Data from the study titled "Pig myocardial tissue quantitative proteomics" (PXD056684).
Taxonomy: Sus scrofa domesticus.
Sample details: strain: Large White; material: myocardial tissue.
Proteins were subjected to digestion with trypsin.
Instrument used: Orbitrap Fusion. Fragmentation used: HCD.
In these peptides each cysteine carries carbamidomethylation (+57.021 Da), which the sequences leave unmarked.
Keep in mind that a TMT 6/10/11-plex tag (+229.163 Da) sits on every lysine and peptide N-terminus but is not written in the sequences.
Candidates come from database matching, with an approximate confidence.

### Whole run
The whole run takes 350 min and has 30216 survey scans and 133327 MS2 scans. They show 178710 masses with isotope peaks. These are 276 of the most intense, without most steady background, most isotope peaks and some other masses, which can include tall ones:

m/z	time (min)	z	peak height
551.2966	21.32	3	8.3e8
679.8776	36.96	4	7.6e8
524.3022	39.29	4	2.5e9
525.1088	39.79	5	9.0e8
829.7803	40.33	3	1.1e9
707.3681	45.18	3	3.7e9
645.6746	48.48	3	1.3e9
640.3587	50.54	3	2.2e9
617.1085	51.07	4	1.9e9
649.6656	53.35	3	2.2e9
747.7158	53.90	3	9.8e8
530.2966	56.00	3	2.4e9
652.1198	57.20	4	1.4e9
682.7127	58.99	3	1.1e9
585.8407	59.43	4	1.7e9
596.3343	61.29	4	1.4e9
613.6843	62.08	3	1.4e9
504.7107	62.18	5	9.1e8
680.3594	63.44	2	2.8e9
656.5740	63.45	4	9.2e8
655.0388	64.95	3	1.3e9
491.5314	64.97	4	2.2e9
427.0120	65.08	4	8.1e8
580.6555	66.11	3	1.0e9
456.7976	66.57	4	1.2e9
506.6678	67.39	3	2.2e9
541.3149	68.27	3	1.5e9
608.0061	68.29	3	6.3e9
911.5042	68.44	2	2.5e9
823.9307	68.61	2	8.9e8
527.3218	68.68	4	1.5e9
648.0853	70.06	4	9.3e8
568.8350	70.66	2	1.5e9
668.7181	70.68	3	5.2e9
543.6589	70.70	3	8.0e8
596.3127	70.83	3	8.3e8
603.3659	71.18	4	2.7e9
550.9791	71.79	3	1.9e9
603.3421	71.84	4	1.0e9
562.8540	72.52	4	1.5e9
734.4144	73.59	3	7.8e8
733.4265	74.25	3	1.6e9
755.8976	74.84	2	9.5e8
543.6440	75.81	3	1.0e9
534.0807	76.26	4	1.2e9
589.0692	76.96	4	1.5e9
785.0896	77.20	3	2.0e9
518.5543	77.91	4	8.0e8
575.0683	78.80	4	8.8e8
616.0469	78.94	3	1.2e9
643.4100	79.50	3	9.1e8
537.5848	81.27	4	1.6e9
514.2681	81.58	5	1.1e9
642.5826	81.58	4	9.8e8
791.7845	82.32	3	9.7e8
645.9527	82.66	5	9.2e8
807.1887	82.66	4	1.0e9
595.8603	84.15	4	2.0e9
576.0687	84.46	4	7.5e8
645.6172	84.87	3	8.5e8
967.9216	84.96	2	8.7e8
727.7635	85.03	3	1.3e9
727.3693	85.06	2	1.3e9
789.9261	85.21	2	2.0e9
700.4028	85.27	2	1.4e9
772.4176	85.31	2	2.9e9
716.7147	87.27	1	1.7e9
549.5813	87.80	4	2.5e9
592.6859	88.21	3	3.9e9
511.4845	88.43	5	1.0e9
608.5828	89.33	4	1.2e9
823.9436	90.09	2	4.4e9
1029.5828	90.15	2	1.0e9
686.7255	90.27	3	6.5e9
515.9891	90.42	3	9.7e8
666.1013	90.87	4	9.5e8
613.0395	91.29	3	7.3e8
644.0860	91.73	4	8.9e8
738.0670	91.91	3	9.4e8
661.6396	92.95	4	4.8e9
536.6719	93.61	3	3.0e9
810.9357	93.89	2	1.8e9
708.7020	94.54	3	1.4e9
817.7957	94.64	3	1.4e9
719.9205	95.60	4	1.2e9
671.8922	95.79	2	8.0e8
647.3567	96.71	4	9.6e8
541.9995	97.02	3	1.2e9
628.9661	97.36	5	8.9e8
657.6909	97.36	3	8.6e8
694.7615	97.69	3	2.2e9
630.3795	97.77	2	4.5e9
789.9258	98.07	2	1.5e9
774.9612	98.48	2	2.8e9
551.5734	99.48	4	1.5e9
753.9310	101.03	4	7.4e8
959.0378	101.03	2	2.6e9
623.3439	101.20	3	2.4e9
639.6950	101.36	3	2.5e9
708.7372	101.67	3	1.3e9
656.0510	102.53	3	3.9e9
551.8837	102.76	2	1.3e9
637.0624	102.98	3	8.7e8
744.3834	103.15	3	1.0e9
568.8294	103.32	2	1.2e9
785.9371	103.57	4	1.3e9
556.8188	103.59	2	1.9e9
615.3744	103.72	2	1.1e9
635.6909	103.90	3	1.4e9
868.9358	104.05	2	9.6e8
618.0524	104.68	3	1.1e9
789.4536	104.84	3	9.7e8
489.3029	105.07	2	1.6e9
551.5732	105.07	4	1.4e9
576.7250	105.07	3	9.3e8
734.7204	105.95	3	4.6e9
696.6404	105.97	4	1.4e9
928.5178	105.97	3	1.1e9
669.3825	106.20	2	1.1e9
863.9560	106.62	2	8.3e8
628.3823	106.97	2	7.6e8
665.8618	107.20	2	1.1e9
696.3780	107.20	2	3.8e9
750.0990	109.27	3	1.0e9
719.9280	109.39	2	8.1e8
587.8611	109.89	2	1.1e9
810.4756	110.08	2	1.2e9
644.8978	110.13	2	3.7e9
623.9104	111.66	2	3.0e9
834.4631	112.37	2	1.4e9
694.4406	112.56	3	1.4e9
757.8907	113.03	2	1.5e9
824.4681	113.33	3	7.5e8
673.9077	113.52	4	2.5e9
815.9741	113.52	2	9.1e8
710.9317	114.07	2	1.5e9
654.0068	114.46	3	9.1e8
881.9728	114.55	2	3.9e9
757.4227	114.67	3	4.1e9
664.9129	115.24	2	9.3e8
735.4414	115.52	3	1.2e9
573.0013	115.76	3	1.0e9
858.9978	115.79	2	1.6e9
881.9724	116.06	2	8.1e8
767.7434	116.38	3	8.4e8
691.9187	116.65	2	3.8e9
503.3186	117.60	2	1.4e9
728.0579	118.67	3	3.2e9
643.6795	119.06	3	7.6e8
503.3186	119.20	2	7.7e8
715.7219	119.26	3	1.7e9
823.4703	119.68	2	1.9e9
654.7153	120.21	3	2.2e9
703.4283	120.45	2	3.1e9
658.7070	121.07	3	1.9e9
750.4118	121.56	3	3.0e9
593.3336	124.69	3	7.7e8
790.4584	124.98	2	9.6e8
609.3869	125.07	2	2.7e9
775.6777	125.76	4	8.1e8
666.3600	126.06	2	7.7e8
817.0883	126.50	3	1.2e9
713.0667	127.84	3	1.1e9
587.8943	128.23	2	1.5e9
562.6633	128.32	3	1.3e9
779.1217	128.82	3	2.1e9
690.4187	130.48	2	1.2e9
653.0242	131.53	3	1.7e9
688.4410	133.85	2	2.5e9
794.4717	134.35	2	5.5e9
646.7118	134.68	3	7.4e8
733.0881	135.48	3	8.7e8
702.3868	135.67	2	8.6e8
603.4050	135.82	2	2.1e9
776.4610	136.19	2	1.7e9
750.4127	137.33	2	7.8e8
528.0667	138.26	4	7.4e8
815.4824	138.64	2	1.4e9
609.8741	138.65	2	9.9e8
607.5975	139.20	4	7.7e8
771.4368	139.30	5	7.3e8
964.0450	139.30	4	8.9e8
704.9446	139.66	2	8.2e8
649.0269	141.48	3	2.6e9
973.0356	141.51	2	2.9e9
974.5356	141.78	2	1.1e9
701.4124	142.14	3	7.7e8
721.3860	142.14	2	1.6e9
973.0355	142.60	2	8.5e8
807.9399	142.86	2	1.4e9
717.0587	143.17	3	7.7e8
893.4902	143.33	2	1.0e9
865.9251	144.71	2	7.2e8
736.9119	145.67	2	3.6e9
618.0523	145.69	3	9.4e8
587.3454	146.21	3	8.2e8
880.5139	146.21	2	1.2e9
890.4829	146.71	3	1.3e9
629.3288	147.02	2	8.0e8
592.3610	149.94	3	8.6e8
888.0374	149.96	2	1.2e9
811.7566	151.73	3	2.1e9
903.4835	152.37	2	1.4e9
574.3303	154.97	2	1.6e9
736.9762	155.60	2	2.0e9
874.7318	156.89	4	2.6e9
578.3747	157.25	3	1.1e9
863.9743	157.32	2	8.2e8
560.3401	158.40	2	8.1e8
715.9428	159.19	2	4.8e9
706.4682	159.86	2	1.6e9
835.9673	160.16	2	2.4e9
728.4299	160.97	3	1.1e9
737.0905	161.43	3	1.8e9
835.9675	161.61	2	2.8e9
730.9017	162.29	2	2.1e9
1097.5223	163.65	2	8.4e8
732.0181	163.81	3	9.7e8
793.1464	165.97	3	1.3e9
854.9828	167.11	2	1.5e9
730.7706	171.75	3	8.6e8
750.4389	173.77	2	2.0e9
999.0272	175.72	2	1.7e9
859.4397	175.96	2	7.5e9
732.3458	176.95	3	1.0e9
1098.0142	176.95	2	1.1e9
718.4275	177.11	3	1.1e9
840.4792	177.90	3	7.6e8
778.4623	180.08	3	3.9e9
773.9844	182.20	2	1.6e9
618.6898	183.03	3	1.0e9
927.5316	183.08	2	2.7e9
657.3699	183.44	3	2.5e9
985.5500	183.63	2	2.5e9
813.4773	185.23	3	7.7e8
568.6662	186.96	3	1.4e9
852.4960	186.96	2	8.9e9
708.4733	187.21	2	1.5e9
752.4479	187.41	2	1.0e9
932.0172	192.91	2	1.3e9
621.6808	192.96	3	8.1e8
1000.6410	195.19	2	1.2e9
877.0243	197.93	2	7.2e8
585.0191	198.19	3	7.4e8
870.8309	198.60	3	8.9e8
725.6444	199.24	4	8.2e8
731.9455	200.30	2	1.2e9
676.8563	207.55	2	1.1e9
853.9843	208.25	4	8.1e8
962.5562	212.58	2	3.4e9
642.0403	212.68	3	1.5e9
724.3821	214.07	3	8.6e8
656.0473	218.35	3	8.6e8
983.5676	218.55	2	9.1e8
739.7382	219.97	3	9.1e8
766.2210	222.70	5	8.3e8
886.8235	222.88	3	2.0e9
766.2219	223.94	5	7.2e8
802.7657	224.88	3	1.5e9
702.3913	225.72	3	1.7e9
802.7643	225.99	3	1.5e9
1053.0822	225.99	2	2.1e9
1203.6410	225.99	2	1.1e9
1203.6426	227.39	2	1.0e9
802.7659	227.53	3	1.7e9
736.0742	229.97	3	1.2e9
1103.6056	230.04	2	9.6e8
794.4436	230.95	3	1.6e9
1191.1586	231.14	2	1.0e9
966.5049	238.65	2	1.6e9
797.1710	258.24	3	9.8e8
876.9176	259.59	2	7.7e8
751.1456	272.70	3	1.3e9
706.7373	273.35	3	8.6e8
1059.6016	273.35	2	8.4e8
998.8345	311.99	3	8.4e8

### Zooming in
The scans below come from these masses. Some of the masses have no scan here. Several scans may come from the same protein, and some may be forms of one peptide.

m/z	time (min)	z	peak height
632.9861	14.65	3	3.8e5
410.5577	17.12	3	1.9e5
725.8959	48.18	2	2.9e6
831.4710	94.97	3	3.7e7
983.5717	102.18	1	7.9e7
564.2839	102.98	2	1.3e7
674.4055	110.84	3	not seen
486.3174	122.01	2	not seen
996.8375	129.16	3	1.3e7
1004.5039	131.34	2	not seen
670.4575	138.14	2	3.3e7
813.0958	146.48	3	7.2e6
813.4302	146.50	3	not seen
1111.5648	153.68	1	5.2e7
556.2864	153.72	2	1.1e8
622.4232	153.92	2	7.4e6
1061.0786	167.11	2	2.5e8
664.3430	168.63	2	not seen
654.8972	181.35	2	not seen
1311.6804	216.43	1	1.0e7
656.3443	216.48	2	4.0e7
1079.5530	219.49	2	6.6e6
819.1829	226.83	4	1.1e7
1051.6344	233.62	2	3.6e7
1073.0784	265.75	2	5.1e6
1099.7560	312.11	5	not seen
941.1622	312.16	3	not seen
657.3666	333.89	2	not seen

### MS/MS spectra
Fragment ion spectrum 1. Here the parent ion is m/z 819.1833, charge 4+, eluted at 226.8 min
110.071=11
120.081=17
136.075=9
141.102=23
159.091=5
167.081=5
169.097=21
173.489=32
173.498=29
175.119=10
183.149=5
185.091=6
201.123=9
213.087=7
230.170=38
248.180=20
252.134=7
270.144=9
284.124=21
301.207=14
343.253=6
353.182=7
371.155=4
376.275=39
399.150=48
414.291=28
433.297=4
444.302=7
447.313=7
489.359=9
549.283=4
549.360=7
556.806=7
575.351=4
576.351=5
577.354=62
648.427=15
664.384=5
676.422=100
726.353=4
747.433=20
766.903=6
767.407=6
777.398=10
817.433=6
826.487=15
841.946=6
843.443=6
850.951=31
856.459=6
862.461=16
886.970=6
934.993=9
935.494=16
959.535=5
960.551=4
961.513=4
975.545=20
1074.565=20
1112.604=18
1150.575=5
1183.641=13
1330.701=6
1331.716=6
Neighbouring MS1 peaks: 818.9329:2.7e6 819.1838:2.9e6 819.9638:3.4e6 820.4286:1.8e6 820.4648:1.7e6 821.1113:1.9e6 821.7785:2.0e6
Candidates: no reliable match

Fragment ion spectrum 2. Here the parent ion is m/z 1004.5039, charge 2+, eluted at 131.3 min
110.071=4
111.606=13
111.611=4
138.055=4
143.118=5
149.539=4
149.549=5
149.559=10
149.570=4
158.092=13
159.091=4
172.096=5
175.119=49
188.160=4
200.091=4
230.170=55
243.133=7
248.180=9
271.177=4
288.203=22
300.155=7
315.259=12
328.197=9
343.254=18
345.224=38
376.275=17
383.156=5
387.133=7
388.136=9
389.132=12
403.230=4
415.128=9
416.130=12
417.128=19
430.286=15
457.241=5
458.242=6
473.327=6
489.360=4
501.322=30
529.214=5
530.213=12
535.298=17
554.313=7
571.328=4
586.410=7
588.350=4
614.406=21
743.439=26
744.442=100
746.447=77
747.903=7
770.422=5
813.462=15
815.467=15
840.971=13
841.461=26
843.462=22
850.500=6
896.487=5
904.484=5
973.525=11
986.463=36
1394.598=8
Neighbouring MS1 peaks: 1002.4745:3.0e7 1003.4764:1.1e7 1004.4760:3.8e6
Candidates:
- LSALPCGATEEDFVNR [90%]
Protein: Small ribosomal subunit protein uS9m (MRPS9, I3LU08)
Matched peaks:
110.071=4 ?
111.606=13 ?
111.611=4 ?
138.055=4 ?
143.118=5 ?
149.539=4 ?
149.549=5 ?
149.559=10 ?
149.570=4 ?
158.092=13 y1-NH3
159.091=4 ?
172.096=5 ?
175.119=49 y1
188.160=4 ?
200.091=4 ?
230.170=55 whole tag
243.133=7 ?
248.180=9 ?
271.177=4 ?
288.203=22 ?
300.155=7 ?
315.259=12 a1
328.197=9 ?
343.254=18 b1
345.224=38 ?
376.275=17 ?
383.156=5 ?
387.133=7 ?
388.136=9 ?
389.132=12 ?
403.230=4 ?
415.128=9 ?
416.130=12 ?
417.128=19 ?
430.286=15 b2
457.241=5 ?
458.242=6 ?
473.327=6 a3
489.360=4 ?
501.322=30 b3
529.214=5 ?
530.213=12 ?
535.298=17 y4
554.313=7 ?
571.328=4 ?
586.410=7 a4
588.350=4 ?
614.406=21 b4
743.439=26 ?
744.442=100 ?
746.447=77 ?
747.903=7 ?
770.422=5 ?
813.462=15 ?
815.467=15 ?
840.971=13 ?
841.461=26 ?
843.462=22 ?
850.500=6 ?
896.487=5 ?
904.484=5 ?
973.525=11 ?
986.463=36 ?
1394.598=8 y12

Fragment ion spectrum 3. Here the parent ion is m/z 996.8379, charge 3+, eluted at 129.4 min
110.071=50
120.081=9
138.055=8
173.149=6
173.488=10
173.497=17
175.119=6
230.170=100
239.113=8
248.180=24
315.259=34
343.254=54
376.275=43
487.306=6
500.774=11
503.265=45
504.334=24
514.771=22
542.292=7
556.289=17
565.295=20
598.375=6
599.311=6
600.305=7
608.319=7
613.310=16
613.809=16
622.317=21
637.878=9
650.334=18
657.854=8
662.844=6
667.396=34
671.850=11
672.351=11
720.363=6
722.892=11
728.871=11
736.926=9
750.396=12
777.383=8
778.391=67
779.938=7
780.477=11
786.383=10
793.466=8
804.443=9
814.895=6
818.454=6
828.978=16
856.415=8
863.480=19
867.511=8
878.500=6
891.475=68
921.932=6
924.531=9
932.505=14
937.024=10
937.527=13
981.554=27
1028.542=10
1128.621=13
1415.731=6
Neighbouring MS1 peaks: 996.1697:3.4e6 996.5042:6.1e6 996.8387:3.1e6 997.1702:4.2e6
Candidates: no reliable match

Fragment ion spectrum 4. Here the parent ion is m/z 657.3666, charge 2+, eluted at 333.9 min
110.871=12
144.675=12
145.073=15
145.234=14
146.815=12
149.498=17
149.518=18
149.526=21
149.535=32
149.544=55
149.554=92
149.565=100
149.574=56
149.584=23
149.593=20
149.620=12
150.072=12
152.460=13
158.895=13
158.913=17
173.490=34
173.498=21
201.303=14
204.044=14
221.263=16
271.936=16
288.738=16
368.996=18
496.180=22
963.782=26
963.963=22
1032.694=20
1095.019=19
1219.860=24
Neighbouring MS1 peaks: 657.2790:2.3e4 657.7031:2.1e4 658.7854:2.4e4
Candidates: no peptide assigned

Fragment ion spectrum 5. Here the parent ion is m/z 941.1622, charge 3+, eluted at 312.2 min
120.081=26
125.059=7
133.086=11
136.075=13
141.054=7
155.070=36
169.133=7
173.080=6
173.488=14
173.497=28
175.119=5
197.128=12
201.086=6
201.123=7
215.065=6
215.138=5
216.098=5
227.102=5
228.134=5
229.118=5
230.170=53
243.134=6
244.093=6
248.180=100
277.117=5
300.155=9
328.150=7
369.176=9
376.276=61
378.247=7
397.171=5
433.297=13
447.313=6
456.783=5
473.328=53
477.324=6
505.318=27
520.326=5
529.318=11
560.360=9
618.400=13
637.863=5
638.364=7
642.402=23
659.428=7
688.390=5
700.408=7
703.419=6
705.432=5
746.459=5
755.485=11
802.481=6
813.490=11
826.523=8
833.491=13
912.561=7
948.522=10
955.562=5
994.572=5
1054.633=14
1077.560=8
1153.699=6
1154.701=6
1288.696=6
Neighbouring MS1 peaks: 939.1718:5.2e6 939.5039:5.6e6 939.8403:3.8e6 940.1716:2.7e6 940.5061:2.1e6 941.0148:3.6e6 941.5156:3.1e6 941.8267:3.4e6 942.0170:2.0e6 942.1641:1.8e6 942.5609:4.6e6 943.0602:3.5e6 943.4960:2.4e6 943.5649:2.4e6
Candidates:
- ALDLLEYIDEEEDVNINDLK [90%]
Protein: Nuclear pore complex protein Nup133 (NUP133, A0A5G2QBV2)
Matched peaks:
120.081=26 ?
125.059=7 ?
133.086=11 ?
136.075=13 immonium Y
141.054=7 ?
155.070=36 ?
169.133=7 ?
173.080=6 ?
173.488=14 ?
173.497=28 ?
175.119=5 ?
197.128=12 ?
201.086=6 ?
201.123=7 ?
215.065=6 ?
215.138=5 ?
216.098=5 ?
227.102=5 ?
228.134=5 ?
229.118=5 ?
230.170=53 whole tag
243.134=6 ?
244.093=6 ?
248.180=100 ?
277.117=5 ?
300.155=9 ?
328.150=7 ?
369.176=9 ?
376.276=61 y1
378.247=7 ?
397.171=5 ?
433.297=13 ?
447.313=6 ?
456.783=5 ?
473.328=53 ?
477.324=6 ?
505.318=27 ?
520.326=5 ?
529.318=11 b3
560.360=9 ?
618.400=13 ?
637.863=5 ?
638.364=7 ?
642.402=23 b4
659.428=7 ?
688.390=5 ?
700.408=7 ?
703.419=6 ?
705.432=5 ?
746.459=5 ?
755.485=11 b5
802.481=6 ?
813.490=11 ?
826.523=8 ?
833.491=13 ?
912.561=7 ?
948.522=10 ?
955.562=5 ?
994.572=5 ?
1054.633=14 ?
1077.560=8 ?
1153.699=6 ?
1154.701=6 ?
1288.696=6 y9

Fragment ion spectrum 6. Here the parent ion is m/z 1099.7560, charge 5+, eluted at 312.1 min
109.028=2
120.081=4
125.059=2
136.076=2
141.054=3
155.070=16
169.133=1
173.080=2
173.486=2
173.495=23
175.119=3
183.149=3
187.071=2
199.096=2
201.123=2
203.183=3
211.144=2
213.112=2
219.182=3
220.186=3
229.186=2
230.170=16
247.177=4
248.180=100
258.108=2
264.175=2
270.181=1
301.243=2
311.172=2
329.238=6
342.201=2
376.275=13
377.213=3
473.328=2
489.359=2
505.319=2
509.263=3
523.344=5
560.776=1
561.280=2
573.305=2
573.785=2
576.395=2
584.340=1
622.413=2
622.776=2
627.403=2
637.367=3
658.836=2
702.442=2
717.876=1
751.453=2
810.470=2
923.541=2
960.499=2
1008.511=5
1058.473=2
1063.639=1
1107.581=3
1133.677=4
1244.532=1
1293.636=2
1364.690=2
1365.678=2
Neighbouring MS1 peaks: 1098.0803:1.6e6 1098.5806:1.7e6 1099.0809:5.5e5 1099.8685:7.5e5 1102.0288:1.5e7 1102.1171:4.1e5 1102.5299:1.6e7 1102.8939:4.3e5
Candidates: unassigned

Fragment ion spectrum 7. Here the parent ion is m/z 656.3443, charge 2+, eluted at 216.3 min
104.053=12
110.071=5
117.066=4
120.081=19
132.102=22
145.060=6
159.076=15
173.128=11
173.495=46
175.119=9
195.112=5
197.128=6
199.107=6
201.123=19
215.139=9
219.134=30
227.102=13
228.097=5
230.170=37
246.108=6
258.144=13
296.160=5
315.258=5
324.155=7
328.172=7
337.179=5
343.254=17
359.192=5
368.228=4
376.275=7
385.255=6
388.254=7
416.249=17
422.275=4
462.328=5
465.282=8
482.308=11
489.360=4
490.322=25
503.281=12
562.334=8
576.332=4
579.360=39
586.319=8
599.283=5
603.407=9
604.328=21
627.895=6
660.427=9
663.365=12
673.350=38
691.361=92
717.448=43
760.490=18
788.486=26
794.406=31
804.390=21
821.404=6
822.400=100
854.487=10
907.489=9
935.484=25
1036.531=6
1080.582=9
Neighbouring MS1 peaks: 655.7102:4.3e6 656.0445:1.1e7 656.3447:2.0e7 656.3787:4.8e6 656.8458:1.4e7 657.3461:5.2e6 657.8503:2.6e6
Candidates:
- WSTSMLTGSL [99%]
Protein: Cytochrome c oxidase subunit 2 (COII, B9ZUV0)
Matched peaks:
104.053=12 immonium M
110.071=5 ?
117.066=4 GS-CO internal
120.081=19 ?
132.102=22 y1
145.060=6 GS internal
159.076=15 TG internal
173.128=11 ?
173.495=46 ?
175.119=9 ?
195.112=5 ?
197.128=6 LT-H2O internal
199.107=6 ?
201.123=19 y2-H2O
215.139=9 LT internal
219.134=30 y2
227.102=13 ?
228.097=5 TGS-H2O internal
230.170=37 whole tag
246.108=6 TGS internal
258.144=13 y3-H2O
296.160=5 ?
315.258=5 ?
324.155=7 ?
328.172=7 ?
337.179=5 ?
343.254=17 ?
359.192=5 y4-H2O
368.228=4 ?
376.275=7 ?
385.255=6 ?
388.254=7 a1
416.249=17 b1
422.275=4 ?
462.328=5 ?
465.282=8 ?
482.308=11 ?
489.360=4 ?
490.322=25 ?
503.281=12 b2
562.334=8 ?
576.332=4 a3
579.360=39 ?
586.319=8 b3-H2O
599.283=5 ?
603.407=9 ?
604.328=21 b3
627.895=6 ?
660.427=9 ?
663.365=12 a4
673.350=38 b4-H2O
691.361=92 b4
717.448=43 ?
760.490=18 ?
788.486=26 ?
794.406=31 a5
804.390=21 b5-H2O
821.404=6 ?
822.400=100 b5
854.487=10 ?
907.489=9 a6
935.484=25 b6
1036.531=6 b7
1080.582=9 ?

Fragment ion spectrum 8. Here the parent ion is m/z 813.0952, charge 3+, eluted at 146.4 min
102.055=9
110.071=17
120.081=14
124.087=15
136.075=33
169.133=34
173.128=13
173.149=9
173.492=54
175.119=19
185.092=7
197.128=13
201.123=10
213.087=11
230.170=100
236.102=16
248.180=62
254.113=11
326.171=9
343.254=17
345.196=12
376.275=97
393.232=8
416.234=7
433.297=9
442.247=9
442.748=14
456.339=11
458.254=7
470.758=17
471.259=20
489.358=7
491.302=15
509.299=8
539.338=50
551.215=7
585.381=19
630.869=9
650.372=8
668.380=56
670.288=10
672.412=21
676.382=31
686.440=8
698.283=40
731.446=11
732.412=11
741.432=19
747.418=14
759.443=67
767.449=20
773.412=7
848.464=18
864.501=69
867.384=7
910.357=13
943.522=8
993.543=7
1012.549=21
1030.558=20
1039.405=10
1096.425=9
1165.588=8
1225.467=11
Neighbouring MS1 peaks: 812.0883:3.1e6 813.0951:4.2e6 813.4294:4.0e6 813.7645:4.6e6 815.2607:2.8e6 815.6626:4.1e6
Candidates:
- ILESSPSSLEGDEPVEYK [99%]
Protein: Integrin alpha-5 (A0A481ARM8)
Matched peaks:
102.055=9 immonium E
110.071=17 ?
120.081=14 ?
124.087=15 ?
136.075=33 immonium Y
169.133=34 PV-CO internal
173.128=13 SL-CO internal
173.149=9 ?
173.492=54 ?
175.119=19 ?
185.092=7 SP internal
197.128=13 PV internal
201.123=10 SL internal
213.087=11 ?
230.170=100 whole tag
236.102=16 ?
248.180=62 ?
254.113=11 ?
326.171=9 EPV internal
343.254=17 b1
345.196=12 ?
376.275=97 y1
393.232=8 ?
416.234=7 ?
433.297=9 ?
442.247=9 ?
442.748=14 ?
456.339=11 b2
458.254=7 ?
470.758=17 ?
471.259=20 ?
489.358=7 ?
491.302=15 ?
509.299=8 ?
539.338=50 y2
551.215=7 ?
585.381=19 b3
630.869=9 ?
650.372=8 y3-H2O
668.380=56 y3
670.288=10 ?
672.412=21 b4
676.382=31 ?
686.440=8 ?
698.283=40 ?
731.446=11 a5
732.412=11 ?
741.432=19 b5-H2O
747.418=14 ?
759.443=67 b5
767.449=20 y4
773.412=7 ?
848.464=18 ?
864.501=69 y5
867.384=7 ?
910.357=13 ?
943.522=8 b7
993.543=7 y6
1012.549=21 b8-H2O
1030.558=20 b8
1039.405=10 ?
1096.425=9 ?
1165.588=8 y8
1225.467=11 ?

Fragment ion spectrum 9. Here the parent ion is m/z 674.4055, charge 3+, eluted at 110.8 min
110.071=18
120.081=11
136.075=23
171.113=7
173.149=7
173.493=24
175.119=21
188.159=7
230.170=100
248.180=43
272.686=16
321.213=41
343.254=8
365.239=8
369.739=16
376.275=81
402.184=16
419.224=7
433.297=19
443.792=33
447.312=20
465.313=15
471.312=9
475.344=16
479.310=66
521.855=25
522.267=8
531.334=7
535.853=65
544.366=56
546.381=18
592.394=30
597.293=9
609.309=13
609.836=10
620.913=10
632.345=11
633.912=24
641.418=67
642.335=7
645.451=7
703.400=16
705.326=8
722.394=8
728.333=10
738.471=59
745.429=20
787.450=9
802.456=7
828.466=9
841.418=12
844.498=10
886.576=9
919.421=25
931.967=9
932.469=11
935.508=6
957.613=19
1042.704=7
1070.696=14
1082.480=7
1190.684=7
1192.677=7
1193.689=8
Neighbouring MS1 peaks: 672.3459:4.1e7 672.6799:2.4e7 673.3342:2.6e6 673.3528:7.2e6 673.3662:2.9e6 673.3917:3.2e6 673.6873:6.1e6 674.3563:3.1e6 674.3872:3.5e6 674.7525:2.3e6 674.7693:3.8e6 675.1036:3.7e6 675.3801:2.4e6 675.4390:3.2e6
Candidates:
- LQKELSSCIQK [95%]
Protein: Protein moonraker isoform 1 (A0A480YKK9)
Matched peaks:
110.071=18 ?
120.081=11 ?
136.075=23 ?
171.113=7 ?
173.149=7 ?
173.493=24 ?
175.119=21 ?
188.159=7 ?
230.170=100 whole tag
248.180=43 ?
272.686=16 ?
321.213=41 ?
343.254=8 b1
365.239=8 ?
369.739=16 ?
376.275=81 y1
402.184=16 CIQ internal
419.224=7 ?
433.297=19 ?
443.792=33 ?
447.312=20 ?
465.313=15 ?
471.312=9 b2
475.344=16 ?
479.310=66 b4^2
521.855=25 ?
522.267=8 ?
531.334=7 ?
535.853=65 b5^2
544.366=56 ?
546.381=18 ?
592.394=30 ?
597.293=9 ?
609.309=13 ?
609.836=10 ?
620.913=10 ?
632.345=11 ?
633.912=24 ?
641.418=67 ?
642.335=7 ?
645.451=7 ?
703.400=16 ?
705.326=8 ?
722.394=8 ?
728.333=10 ?
738.471=59 ?
745.429=20 ?
787.450=9 ?
802.456=7 ?
828.466=9 ?
841.418=12 ?
844.498=10 ?
886.576=9 ?
919.421=25 ?
931.967=9 ?
932.469=11 ?
935.508=6 ?
957.613=19 b4
1042.704=7 a5
1070.696=14 b5
1082.480=7 ?
1190.684=7 ?
1192.677=7 ?
1193.689=8 ?
Likely also present: GKLEAIITPPPAK, charge 3, m/z 674.77; its peaks: y2 447.31, y3 544.37, y4 641.42, y5 738.47, b4 886.58

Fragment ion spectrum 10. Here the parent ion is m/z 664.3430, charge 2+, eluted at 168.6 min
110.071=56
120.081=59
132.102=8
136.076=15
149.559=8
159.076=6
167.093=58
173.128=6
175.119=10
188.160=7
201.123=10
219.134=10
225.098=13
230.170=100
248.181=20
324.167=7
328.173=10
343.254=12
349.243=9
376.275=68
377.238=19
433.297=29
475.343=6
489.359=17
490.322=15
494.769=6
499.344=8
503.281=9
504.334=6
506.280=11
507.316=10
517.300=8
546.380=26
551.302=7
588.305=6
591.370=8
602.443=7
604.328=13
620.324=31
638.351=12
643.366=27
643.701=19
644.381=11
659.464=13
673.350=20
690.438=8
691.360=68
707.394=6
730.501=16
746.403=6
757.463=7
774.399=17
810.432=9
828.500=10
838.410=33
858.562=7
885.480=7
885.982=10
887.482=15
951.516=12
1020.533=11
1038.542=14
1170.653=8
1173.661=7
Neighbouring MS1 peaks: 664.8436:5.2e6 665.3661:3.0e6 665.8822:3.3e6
Against scan 7, the neutral mass is about 16.00 Da heavier. Recurring here: scan 7's b2, b3, b4, y1 and y2.
Candidates:
- WSTSM[+15.9949]LTGSL [99%]
Protein: Cytochrome c oxidase subunit 2 (COII, B9ZUV0)
Matched peaks:
110.071=56 ?
120.081=59 ?
132.102=8 y1
136.076=15 ?
149.559=8 ?
159.076=6 ?
167.093=58 ?
173.128=6 ?
175.119=10 ?
188.160=7 ?
201.123=10 y2-H2O
219.134=10 y2
225.098=13 ?
230.170=100 whole tag
248.181=20 ?
324.167=7 ?
328.173=10 ?
343.254=12 ?
349.243=9 ?
376.275=68 ?
377.238=19 ?
433.297=29 ?
475.343=6 ?
489.359=17 ?
490.322=15 ?
494.769=6 ?
499.344=8 ?
503.281=9 b2
504.334=6 ?
506.280=11 ?
507.316=10 ?
517.300=8 ?
546.380=26 ?
551.302=7 ?
588.305=6 ?
591.370=8 ?
602.443=7 ?
604.328=13 b3
620.324=31 ?
638.351=12 ?
643.366=27 ?
643.701=19 ?
644.381=11 ?
659.464=13 ?
673.350=20 b4-H2O
690.438=8 ?
691.360=68 b4
707.394=6 ?
730.501=16 ?
746.403=6 ?
757.463=7 ?
774.399=17 b5-CH4SO
810.432=9 ?
828.500=10 ?
838.410=33 ?
858.562=7 ?
885.480=7 ?
885.982=10 ?
887.482=15 b6-CH4SO
951.516=12 ?
1020.533=11 ?
1038.542=14 ?
1170.653=8 ?
1173.661=7 ?

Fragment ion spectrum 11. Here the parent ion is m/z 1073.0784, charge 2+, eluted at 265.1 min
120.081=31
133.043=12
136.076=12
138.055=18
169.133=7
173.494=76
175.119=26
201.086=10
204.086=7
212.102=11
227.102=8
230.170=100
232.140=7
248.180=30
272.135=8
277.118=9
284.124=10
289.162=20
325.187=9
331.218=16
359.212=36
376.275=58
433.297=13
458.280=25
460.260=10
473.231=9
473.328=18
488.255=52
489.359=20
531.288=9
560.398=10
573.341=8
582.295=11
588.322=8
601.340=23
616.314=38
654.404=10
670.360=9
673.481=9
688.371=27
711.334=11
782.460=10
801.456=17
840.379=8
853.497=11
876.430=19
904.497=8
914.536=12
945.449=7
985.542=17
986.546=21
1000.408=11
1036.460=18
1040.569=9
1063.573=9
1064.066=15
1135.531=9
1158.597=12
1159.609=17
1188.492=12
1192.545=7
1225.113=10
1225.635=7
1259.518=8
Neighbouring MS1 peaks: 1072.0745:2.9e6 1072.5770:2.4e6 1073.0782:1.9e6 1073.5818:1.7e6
Candidates: none found
Several fragments fit a peptide of similar m/z: EEISLLEDLNQVIENR, charge 2, m/z 1072.07; its peaks: y1 175.12, y2 289.16, b2 488.26, y4 531.29, b3 601.34, b4 688.37, b5 801.46, b6 914.54, y8 985.54

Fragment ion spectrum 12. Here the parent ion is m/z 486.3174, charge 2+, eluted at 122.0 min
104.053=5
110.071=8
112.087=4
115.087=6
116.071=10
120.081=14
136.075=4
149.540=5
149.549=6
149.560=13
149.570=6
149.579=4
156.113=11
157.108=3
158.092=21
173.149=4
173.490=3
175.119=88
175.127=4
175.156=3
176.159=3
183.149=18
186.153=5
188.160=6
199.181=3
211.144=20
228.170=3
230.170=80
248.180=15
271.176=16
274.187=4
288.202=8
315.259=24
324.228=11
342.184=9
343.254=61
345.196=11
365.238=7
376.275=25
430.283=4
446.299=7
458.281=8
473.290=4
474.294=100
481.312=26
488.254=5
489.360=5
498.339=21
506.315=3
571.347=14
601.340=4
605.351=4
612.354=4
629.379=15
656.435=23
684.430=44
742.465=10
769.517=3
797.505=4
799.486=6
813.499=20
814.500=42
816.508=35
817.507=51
Candidates: no peptide assigned

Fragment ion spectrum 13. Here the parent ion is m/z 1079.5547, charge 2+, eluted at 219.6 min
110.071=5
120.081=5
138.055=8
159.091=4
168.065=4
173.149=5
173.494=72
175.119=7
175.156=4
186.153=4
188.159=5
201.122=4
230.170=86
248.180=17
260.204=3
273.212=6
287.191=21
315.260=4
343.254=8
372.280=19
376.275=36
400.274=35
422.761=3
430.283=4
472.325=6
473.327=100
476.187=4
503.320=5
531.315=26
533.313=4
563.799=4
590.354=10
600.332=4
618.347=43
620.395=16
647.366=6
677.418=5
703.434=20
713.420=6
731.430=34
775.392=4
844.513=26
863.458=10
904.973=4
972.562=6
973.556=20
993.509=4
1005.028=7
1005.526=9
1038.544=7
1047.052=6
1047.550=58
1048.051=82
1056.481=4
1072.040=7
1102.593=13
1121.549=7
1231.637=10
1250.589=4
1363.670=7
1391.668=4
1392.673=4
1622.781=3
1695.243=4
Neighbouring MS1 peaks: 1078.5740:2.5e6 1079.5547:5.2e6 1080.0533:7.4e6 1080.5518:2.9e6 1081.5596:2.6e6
Candidates: unknown

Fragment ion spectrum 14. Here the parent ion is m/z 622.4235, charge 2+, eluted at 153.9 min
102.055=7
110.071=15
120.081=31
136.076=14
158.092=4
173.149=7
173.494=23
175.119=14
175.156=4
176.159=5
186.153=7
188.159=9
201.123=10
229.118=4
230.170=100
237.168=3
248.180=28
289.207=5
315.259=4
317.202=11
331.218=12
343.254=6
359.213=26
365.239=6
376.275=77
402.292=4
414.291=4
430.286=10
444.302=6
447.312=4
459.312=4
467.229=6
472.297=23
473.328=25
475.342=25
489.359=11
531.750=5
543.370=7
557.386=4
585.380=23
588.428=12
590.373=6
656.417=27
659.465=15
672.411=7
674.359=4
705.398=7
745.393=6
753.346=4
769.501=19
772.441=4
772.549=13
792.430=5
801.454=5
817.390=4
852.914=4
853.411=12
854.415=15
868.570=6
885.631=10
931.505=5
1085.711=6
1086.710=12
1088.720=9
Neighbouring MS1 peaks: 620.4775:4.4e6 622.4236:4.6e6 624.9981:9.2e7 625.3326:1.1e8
Candidates:
- ELLAIVK [50%]
- ELLALVK [50%]
Protein: Protein zer-1 homolog-like C-terminal domain-containing protein (A0A4X1WAU8)
Matched peaks (best match):
102.055=7 immonium E
110.071=15 ?
120.081=31 ?
136.076=14 ?
158.092=4 ?
173.149=7 ?
173.494=23 ?
175.119=14 ?
175.156=4 ?
176.159=5 ?
186.153=7 ?
188.159=9 ?
201.123=10 ?
229.118=4 ?
230.170=100 whole tag
237.168=3 ?
248.180=28 ?
289.207=5 ?
315.259=4 ?
317.202=11 ?
331.218=12 a1
343.254=6 ?
359.213=26 b1
365.239=6 ?
376.275=77 y1
402.292=4 ?
414.291=4 ?
430.286=10 ?
444.302=6 a2
447.312=4 ?
459.312=4 ?
467.229=6 ?
472.297=23 b2
473.328=25 ?
475.342=25 y2
489.359=11 ?
531.750=5 ?
543.370=7 ?
557.386=4 a3
585.380=23 b3
588.428=12 y3
590.373=6 ?
656.417=27 b4
659.465=15 y4
672.411=7 ?
674.359=4 ?
705.398=7 ?
745.393=6 ?
753.346=4 ?
769.501=19 b5
772.441=4 ?
772.549=13 y5
792.430=5 ?
801.454=5 ?
817.390=4 ?
852.914=4 ?
853.411=12 ?
854.415=15 ?
868.570=6 b6
885.631=10 y6
931.505=5 ?
1085.711=6 ?
1086.710=12 ?
1088.720=9 ?

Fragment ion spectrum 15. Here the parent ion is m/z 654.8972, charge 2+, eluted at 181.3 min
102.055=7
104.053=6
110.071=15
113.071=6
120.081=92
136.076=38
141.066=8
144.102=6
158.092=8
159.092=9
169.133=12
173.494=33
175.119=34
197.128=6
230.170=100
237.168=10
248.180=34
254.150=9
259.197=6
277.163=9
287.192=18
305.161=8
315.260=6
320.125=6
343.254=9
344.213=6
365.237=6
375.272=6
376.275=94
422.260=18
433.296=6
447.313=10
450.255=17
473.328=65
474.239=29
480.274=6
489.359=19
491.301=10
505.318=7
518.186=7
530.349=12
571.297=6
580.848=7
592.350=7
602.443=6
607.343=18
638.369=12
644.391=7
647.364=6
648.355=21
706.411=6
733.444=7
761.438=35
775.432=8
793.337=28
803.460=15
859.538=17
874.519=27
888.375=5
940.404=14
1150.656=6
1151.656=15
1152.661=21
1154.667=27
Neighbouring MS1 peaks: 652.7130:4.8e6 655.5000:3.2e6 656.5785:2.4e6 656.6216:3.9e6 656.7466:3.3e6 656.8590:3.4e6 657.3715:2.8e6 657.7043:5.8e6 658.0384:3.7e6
Candidates:
- GYPTLLLFR [99%]
Protein: Thioredoxin domain-containing protein 5 (A0A8D1RMH6)
Matched peaks:
102.055=7 ?
104.053=6 ?
110.071=15 ?
113.071=6 ?
120.081=92 immonium F
136.076=38 immonium Y
141.066=8 ?
144.102=6 ?
158.092=8 y1-NH3
159.092=9 ?
169.133=12 ?
173.494=33 ?
175.119=34 y1
197.128=6 ?
230.170=100 whole tag
237.168=10 ?
248.180=34 ?
254.150=9 ?
259.197=6 a1
277.163=9 ?
287.192=18 b1
305.161=8 y2-NH3
315.260=6 ?
320.125=6 ?
343.254=9 ?
344.213=6 ?
365.237=6 ?
375.272=6 ?
376.275=94 ?
422.260=18 a2
433.296=6 ?
447.313=10 ?
450.255=17 b2
473.328=65 ?
474.239=29 ?
480.274=6 ?
489.359=19 ?
491.301=10 ?
505.318=7 ?
518.186=7 ?
530.349=12 ?
571.297=6 ?
580.848=7 ?
592.350=7 ?
602.443=6 ?
607.343=18 ?
638.369=12 ?
644.391=7 ?
647.364=6 ?
648.355=21 b4
706.411=6 ?
733.444=7 a5
761.438=35 b5
775.432=8 ?
793.337=28 ?
803.460=15 ?
859.538=17 y7
874.519=27 b6
888.375=5 ?
940.404=14 ?
1150.656=6 ?
1151.656=15 ?
1152.661=21 ?
1154.667=27 ?

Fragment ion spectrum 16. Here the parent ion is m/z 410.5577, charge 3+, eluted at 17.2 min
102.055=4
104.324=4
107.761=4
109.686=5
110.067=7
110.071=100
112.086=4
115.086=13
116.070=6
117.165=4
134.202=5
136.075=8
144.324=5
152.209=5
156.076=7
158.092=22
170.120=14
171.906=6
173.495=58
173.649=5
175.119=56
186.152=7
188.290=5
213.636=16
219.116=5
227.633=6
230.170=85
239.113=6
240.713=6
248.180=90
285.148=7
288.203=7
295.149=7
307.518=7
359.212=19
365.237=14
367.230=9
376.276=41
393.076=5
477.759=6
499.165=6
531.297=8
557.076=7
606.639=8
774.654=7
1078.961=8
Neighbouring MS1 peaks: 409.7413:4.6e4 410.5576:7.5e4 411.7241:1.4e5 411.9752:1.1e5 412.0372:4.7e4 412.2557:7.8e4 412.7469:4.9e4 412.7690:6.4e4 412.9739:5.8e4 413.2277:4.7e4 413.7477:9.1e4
Candidates: no confident match

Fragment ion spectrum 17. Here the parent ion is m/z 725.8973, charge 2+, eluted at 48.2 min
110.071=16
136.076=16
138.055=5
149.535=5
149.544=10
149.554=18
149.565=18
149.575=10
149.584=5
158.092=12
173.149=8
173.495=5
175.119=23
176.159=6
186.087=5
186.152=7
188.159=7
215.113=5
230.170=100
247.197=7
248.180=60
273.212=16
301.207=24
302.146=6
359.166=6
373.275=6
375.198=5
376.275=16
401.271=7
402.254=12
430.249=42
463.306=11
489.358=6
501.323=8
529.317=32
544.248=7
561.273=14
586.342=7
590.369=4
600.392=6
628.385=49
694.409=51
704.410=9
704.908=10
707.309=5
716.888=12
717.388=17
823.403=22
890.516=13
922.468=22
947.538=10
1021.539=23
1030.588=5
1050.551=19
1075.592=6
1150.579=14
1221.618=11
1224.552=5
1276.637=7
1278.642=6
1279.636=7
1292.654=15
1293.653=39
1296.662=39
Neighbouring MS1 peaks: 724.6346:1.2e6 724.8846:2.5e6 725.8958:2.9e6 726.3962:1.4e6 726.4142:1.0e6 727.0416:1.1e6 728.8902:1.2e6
Candidates:
- AEVVVYGQGSGR [99%]
Protein: Small ribosomal subunit protein uS9m (MRPS9, I3LU08)
Matched peaks:
110.071=16 ?
136.076=16 immonium Y
138.055=5 ?
149.535=5 ?
149.544=10 ?
149.554=18 ?
149.565=18 ?
149.575=10 ?
149.584=5 ?
158.092=12 y1-NH3
173.149=8 ?
173.495=5 ?
175.119=23 y1
176.159=6 ?
186.087=5 GQ internal
186.152=7 ?
188.159=7 ?
215.113=5 y2-NH3
230.170=100 whole tag
247.197=7 ?
248.180=60 ?
273.212=16 a1
301.207=24 b1
302.146=6 y3-NH3
359.166=6 y4-NH3
373.275=6 ?
375.198=5 ?
376.275=16 ?
401.271=7 ?
402.254=12 a2
430.249=42 b2
463.306=11 ?
489.358=6 ?
501.323=8 a3
529.317=32 b3
544.248=7 y6-NH3
561.273=14 y6
586.342=7 ?
590.369=4 ?
600.392=6 a4
628.385=49 b4
694.409=51 ?
704.410=9 ?
704.908=10 ?
707.309=5 y7-NH3
716.888=12 parent-H2O^2
717.388=17 parent-NH3^2
823.403=22 y8
890.516=13 b6
922.468=22 y9
947.538=10 b7
1021.539=23 y10
1030.588=5 ?
1050.551=19 ?
1075.592=6 b8
1150.579=14 y11
1221.618=11 ?
1224.552=5 ?
1276.637=7 ?
1278.642=6 ?
1279.636=7 ?
1292.654=15 ?
1293.653=39 ?
1296.662=39 ?

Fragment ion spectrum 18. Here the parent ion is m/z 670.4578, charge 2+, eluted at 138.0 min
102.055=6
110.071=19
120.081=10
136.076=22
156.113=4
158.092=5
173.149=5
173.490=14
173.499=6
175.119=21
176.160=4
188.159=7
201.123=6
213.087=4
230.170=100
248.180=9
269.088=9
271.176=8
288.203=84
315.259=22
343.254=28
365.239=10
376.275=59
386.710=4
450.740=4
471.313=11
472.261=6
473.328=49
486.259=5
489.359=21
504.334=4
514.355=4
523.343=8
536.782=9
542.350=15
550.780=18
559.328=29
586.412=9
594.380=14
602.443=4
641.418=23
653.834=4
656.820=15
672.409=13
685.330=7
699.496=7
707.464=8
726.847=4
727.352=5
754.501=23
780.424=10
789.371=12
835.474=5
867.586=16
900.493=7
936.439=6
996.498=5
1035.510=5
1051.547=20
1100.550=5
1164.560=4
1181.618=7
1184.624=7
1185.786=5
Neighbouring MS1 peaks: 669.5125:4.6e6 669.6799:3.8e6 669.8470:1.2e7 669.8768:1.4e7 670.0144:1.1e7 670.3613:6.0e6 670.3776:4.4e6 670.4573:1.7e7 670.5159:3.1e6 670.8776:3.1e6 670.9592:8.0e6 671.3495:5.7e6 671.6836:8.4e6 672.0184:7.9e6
Candidates:
- LLGQLLPK [98%]
Protein: Suppressor APC domain containing 2 (A0A8D1HI60)
Matched peaks:
102.055=6 ?
110.071=19 ?
120.081=10 ?
136.076=22 ?
156.113=4 ?
158.092=5 ?
173.149=5 ?
173.490=14 ?
173.499=6 ?
175.119=21 ?
176.160=4 ?
188.159=7 ?
201.123=6 ?
213.087=4 ?
230.170=100 whole tag
248.180=9 ?
269.088=9 ?
271.176=8 ?
288.203=84 ?
315.259=22 a1
343.254=28 b1
365.239=10 ?
376.275=59 y1
386.710=4 ?
450.740=4 ?
471.313=11 ?
472.261=6 ?
473.328=49 y2
486.259=5 ?
489.359=21 ?
504.334=4 ?
514.355=4 ?
523.343=8 ?
536.782=9 ?
542.350=15 ?
550.780=18 ?
559.328=29 ?
586.412=9 y3
594.380=14 ?
602.443=4 ?
641.418=23 b4
653.834=4 ?
656.820=15 ?
672.409=13 ?
685.330=7 ?
699.496=7 y4
707.464=8 ?
726.847=4 ?
727.352=5 ?
754.501=23 b5
780.424=10 ?
789.371=12 ?
835.474=5 ?
867.586=16 b6
900.493=7 ?
936.439=6 ?
996.498=5 ?
1035.510=5 ?
1051.547=20 ?
1100.550=5 ?
1164.560=4 ?
1181.618=7 ?
1184.624=7 ?
1185.786=5 ?

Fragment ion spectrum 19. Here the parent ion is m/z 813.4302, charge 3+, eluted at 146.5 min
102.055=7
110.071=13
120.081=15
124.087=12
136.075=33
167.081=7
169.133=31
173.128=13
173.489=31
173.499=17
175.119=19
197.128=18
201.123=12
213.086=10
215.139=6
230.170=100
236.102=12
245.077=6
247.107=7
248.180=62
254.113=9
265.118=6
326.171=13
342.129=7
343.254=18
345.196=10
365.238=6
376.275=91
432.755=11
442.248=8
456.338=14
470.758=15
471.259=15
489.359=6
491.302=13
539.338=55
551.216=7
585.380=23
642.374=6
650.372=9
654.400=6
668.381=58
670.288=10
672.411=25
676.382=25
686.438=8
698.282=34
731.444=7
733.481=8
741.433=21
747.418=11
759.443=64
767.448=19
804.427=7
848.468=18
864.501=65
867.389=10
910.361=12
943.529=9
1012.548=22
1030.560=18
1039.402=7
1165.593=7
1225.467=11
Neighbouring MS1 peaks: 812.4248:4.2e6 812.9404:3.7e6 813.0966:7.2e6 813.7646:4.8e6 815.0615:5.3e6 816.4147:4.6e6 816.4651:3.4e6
Candidates:
- ILESSPSSLEGDEPVEYK isolated at M+1 [99%]
Protein: Integrin alpha-5 (A0A481ARM8)
Matched peaks:
102.055=7 immonium E
110.071=13 ?
120.081=15 ?
124.087=12 ?
136.075=33 immonium Y
167.081=7 ?
169.133=31 PV-CO internal
173.128=13 SL-CO internal
173.489=31 ?
173.499=17 ?
175.119=19 ?
197.128=18 PV internal
201.123=12 SL internal
213.086=10 ?
215.139=6 ?
230.170=100 whole tag
236.102=12 ?
245.077=6 DE internal
247.107=7 ?
248.180=62 ?
254.113=9 ?
265.118=6 ?
326.171=13 EPV internal
342.129=7 DEP internal
343.254=18 b1
345.196=10 ?
365.238=6 ?
376.275=91 y1
432.755=11 y5^2
442.248=8 ?
456.338=14 b2
470.758=15 ?
471.259=15 ?
489.359=6 ?
491.302=13 ?
539.338=55 y2
551.216=7 ?
585.380=23 b3
642.374=6 ?
650.372=9 y3-H2O
654.400=6 b4-H2O
668.381=58 y3
670.288=10 ?
672.411=25 b4
676.382=25 ?
686.438=8 ?
698.282=34 ?
731.444=7 a5
733.481=8 ?
741.433=21 b5-H2O
747.418=11 ?
759.443=64 b5
767.448=19 y4
804.427=7 ?
848.468=18 ?
864.501=65 y5
867.389=10 ?
910.361=12 ?
943.529=9 b7
1012.548=22 b8-H2O
1030.560=18 b8
1039.402=7 ?
1165.593=7 y8
1225.467=11 ?

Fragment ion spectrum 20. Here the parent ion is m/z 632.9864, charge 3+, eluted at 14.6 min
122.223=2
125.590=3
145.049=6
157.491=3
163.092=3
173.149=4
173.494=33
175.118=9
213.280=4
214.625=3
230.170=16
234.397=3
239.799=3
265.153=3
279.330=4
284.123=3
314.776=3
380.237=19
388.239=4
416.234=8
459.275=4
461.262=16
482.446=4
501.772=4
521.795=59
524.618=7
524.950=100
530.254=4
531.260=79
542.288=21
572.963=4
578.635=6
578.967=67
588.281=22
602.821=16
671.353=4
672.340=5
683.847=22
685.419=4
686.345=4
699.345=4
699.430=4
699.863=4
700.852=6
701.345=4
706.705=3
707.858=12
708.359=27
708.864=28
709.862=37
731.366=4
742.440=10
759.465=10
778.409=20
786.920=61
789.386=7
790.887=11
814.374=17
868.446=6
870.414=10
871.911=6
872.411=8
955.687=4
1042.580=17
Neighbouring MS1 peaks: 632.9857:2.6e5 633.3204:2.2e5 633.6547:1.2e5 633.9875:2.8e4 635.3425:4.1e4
Candidates: none found

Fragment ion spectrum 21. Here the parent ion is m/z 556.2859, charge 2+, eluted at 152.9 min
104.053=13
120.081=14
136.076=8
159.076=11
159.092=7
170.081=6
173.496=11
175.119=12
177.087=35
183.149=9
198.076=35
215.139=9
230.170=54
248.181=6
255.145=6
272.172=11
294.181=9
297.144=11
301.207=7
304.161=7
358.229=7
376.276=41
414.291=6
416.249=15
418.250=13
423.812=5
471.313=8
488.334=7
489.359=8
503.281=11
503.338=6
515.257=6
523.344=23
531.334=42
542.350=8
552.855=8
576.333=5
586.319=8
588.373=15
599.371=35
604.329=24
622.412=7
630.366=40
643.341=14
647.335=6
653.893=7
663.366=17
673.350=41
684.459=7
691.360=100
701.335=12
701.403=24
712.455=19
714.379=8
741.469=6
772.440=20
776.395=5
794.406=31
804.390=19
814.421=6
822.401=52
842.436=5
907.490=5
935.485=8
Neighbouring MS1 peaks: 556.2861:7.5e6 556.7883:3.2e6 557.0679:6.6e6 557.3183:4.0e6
Against scan 7, the neutral mass is about 200.12 Da lighter. Recurring here: scan 7's b1, b2, b3, b4, b5 and b6.
Candidates:
- WSTSMLTG [99%]
Protein: Cytochrome c oxidase subunit 2 (COII, B9ZUV0)
Matched peaks:
104.053=13 immonium M
120.081=14 ?
136.076=8 ?
159.076=11 y2-H2O
159.092=7 immonium W
170.081=6 ?
173.496=11 ?
175.119=12 ?
177.087=35 y2
183.149=9 ?
198.076=35 ?
215.139=9 ?
230.170=54 whole tag
248.181=6 ?
255.145=6 ?
272.172=11 ?
294.181=9 ?
297.144=11 ?
301.207=7 ?
304.161=7 ?
358.229=7 ?
376.276=41 ?
414.291=6 ?
416.249=15 b1
418.250=13 ?
423.812=5 ?
471.313=8 ?
488.334=7 ?
489.359=8 ?
503.281=11 b2
503.338=6 ?
515.257=6 ?
523.344=23 ?
531.334=42 ?
542.350=8 ?
552.855=8 ?
576.333=5 a3
586.319=8 b3-H2O
588.373=15 ?
599.371=35 ?
604.329=24 b3
622.412=7 ?
630.366=40 ?
643.341=14 ?
647.335=6 ?
653.893=7 ?
663.366=17 a4
673.350=41 b4-H2O
684.459=7 ?
691.360=100 b4
701.335=12 ?
701.403=24 ?
712.455=19 ?
714.379=8 ?
741.469=6 ?
772.440=20 ?
776.395=5 ?
794.406=31 a5
804.390=19 b5-H2O
814.421=6 ?
822.401=52 b5
842.436=5 ?
907.490=5 a6
935.485=8 b6

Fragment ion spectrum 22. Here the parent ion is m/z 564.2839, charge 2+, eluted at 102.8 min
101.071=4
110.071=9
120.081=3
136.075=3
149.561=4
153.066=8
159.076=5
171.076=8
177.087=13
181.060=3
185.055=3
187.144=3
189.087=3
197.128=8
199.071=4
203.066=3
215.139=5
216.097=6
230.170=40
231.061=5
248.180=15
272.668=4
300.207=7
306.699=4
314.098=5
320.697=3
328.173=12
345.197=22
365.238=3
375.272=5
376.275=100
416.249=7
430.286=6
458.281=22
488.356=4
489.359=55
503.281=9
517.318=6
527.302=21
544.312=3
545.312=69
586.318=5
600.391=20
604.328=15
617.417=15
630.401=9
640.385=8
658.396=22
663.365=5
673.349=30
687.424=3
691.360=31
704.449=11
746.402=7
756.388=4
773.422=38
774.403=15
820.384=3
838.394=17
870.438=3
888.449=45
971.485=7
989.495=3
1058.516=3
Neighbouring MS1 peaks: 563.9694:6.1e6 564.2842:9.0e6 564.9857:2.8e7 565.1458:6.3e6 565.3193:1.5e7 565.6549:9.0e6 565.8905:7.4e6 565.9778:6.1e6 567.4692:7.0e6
Compared with scan 21, this peptide measures about 16.00 Da heavier. The peaks in common include that scan's b1, b2, b3, b4 and y2. Moved by the same mass: that scan's b5 to 838.39.
Candidates:
- WSTSM[+15.9949]LTG [99%]
Protein: Cytochrome c oxidase subunit 2 (COII, B9ZUV0)
Matched peaks:
101.071=4 ?
110.071=9 ?
120.081=3 ?
136.075=3 ?
149.561=4 ?
153.066=8 ?
159.076=5 y2-H2O
171.076=8 ?
177.087=13 y2
181.060=3 ?
185.055=3 ?
187.144=3 ?
189.087=3 ?
197.128=8 ?
199.071=4 ?
203.066=3 ?
215.139=5 ?
216.097=6 ?
230.170=40 whole tag
231.061=5 ?
248.180=15 ?
272.668=4 ?
300.207=7 ?
306.699=4 ?
314.098=5 ?
320.697=3 ?
328.173=12 ?
345.197=22 ?
365.238=3 ?
375.272=5 ?
376.275=100 ?
416.249=7 b1
430.286=6 ?
458.281=22 ?
488.356=4 ?
489.359=55 ?
503.281=9 b2
517.318=6 ?
527.302=21 ?
544.312=3 ?
545.312=69 ?
586.318=5 b3-H2O
600.391=20 ?
604.328=15 b3
617.417=15 ?
630.401=9 ?
640.385=8 ?
658.396=22 ?
663.365=5 a4
673.349=30 b4-H2O
687.424=3 ?
691.360=31 b4
704.449=11 ?
746.402=7 ?
756.388=4 ?
773.422=38 ?
774.403=15 b5-CH4SO
820.384=3 b5-H2O
838.394=17 b5
870.438=3 ?
888.449=45 ?
971.485=7 ?
989.495=3 ?
1058.516=3 ?
Likely also present: DLSIDDTSQIK, charge 3, m/z 564.99; its peaks: y1 376.28, b2 458.28, y2 489.36, b3 545.31, y3 617.42, b4 658.40, y4 704.45, b5 773.42, b6 888.45, b7 989.50

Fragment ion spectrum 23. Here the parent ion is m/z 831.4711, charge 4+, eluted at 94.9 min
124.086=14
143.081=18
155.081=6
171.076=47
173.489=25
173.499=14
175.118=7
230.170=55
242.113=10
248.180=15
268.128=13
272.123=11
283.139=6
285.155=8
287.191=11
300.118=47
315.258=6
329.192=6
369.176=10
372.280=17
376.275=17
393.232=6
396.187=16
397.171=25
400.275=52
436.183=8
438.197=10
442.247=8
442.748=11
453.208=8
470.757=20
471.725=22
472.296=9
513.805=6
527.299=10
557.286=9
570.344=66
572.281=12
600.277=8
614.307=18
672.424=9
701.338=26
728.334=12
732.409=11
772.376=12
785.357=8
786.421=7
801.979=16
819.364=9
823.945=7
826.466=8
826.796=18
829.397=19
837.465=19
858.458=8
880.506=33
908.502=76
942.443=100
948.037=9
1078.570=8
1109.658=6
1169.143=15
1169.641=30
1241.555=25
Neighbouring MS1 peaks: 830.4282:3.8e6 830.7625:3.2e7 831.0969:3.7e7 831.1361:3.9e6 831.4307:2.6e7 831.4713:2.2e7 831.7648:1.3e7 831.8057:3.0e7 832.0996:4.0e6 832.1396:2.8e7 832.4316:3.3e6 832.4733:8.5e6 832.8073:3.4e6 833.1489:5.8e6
Candidates: no confident match

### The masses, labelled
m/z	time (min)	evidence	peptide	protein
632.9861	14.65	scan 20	unassigned	-
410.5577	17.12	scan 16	unassigned	-
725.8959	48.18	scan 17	AEVVVYGQGSGR	MRPS9
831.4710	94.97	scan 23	unassigned	-
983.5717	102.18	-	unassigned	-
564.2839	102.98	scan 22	WSTSM[+15.9949]LTG	COII
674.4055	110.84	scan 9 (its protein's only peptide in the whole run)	LQKELSSCIQK	Protein moonraker isoform 1 (A0A480YKK9) (rests on one peptide)
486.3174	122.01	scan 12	unassigned	-
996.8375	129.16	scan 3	unassigned	-
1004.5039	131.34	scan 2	LSALPCGATEEDFVNR	MRPS9
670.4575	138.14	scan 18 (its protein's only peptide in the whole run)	LLGQLLPK	Suppressor APC domain containing 2 (A0A8D1HI60) (rests on one peptide)
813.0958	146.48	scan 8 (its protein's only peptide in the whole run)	ILESSPSSLEGDEPVEYK	Integrin alpha-5 (A0A481ARM8) (rests on one peptide)
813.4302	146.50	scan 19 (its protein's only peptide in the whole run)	ILESSPSSLEGDEPVEYK isolated at M+1	Integrin alpha-5 (A0A481ARM8) (rests on one peptide)
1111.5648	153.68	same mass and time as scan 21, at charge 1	WSTSMLTG	COII
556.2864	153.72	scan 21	WSTSMLTG	COII
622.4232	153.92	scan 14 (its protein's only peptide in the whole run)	ELLAIVK (I or L uncertain)	Protein zer-1 homolog-like C-terminal domain-containing protein (A0A4X1WAU8) (rests on one peptide)
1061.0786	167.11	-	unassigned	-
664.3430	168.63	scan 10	WSTSM[+15.9949]LTGSL	COII
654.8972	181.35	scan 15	GYPTLLLFR	Thioredoxin domain-containing protein 5 (A0A8D1RMH6)
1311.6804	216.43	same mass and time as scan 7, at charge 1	WSTSMLTGSL	COII
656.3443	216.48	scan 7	WSTSMLTGSL	COII
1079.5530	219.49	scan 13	unassigned	-
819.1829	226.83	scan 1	unassigned	-
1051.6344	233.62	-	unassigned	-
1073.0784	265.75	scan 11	unassigned	-
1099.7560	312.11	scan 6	unassigned	-
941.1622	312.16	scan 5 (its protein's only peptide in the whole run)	ALDLLEYIDEEEDVNINDLK	NUP133 (rests on one peptide)
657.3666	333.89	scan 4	unassigned	-

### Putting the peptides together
- Scans 2 and 17: 2 peptides of Small ribosomal subunit protein uS9m (MRPS9, I3LU08). These scans cover residues 229-244 and 282-293 of its 397 residues.
- Scans 7, 10, 21 and 22: 2 peptides of Cytochrome c oxidase subunit 2 (COII, B9ZUV0). These scans cover residues 222-231 of its 231 residues.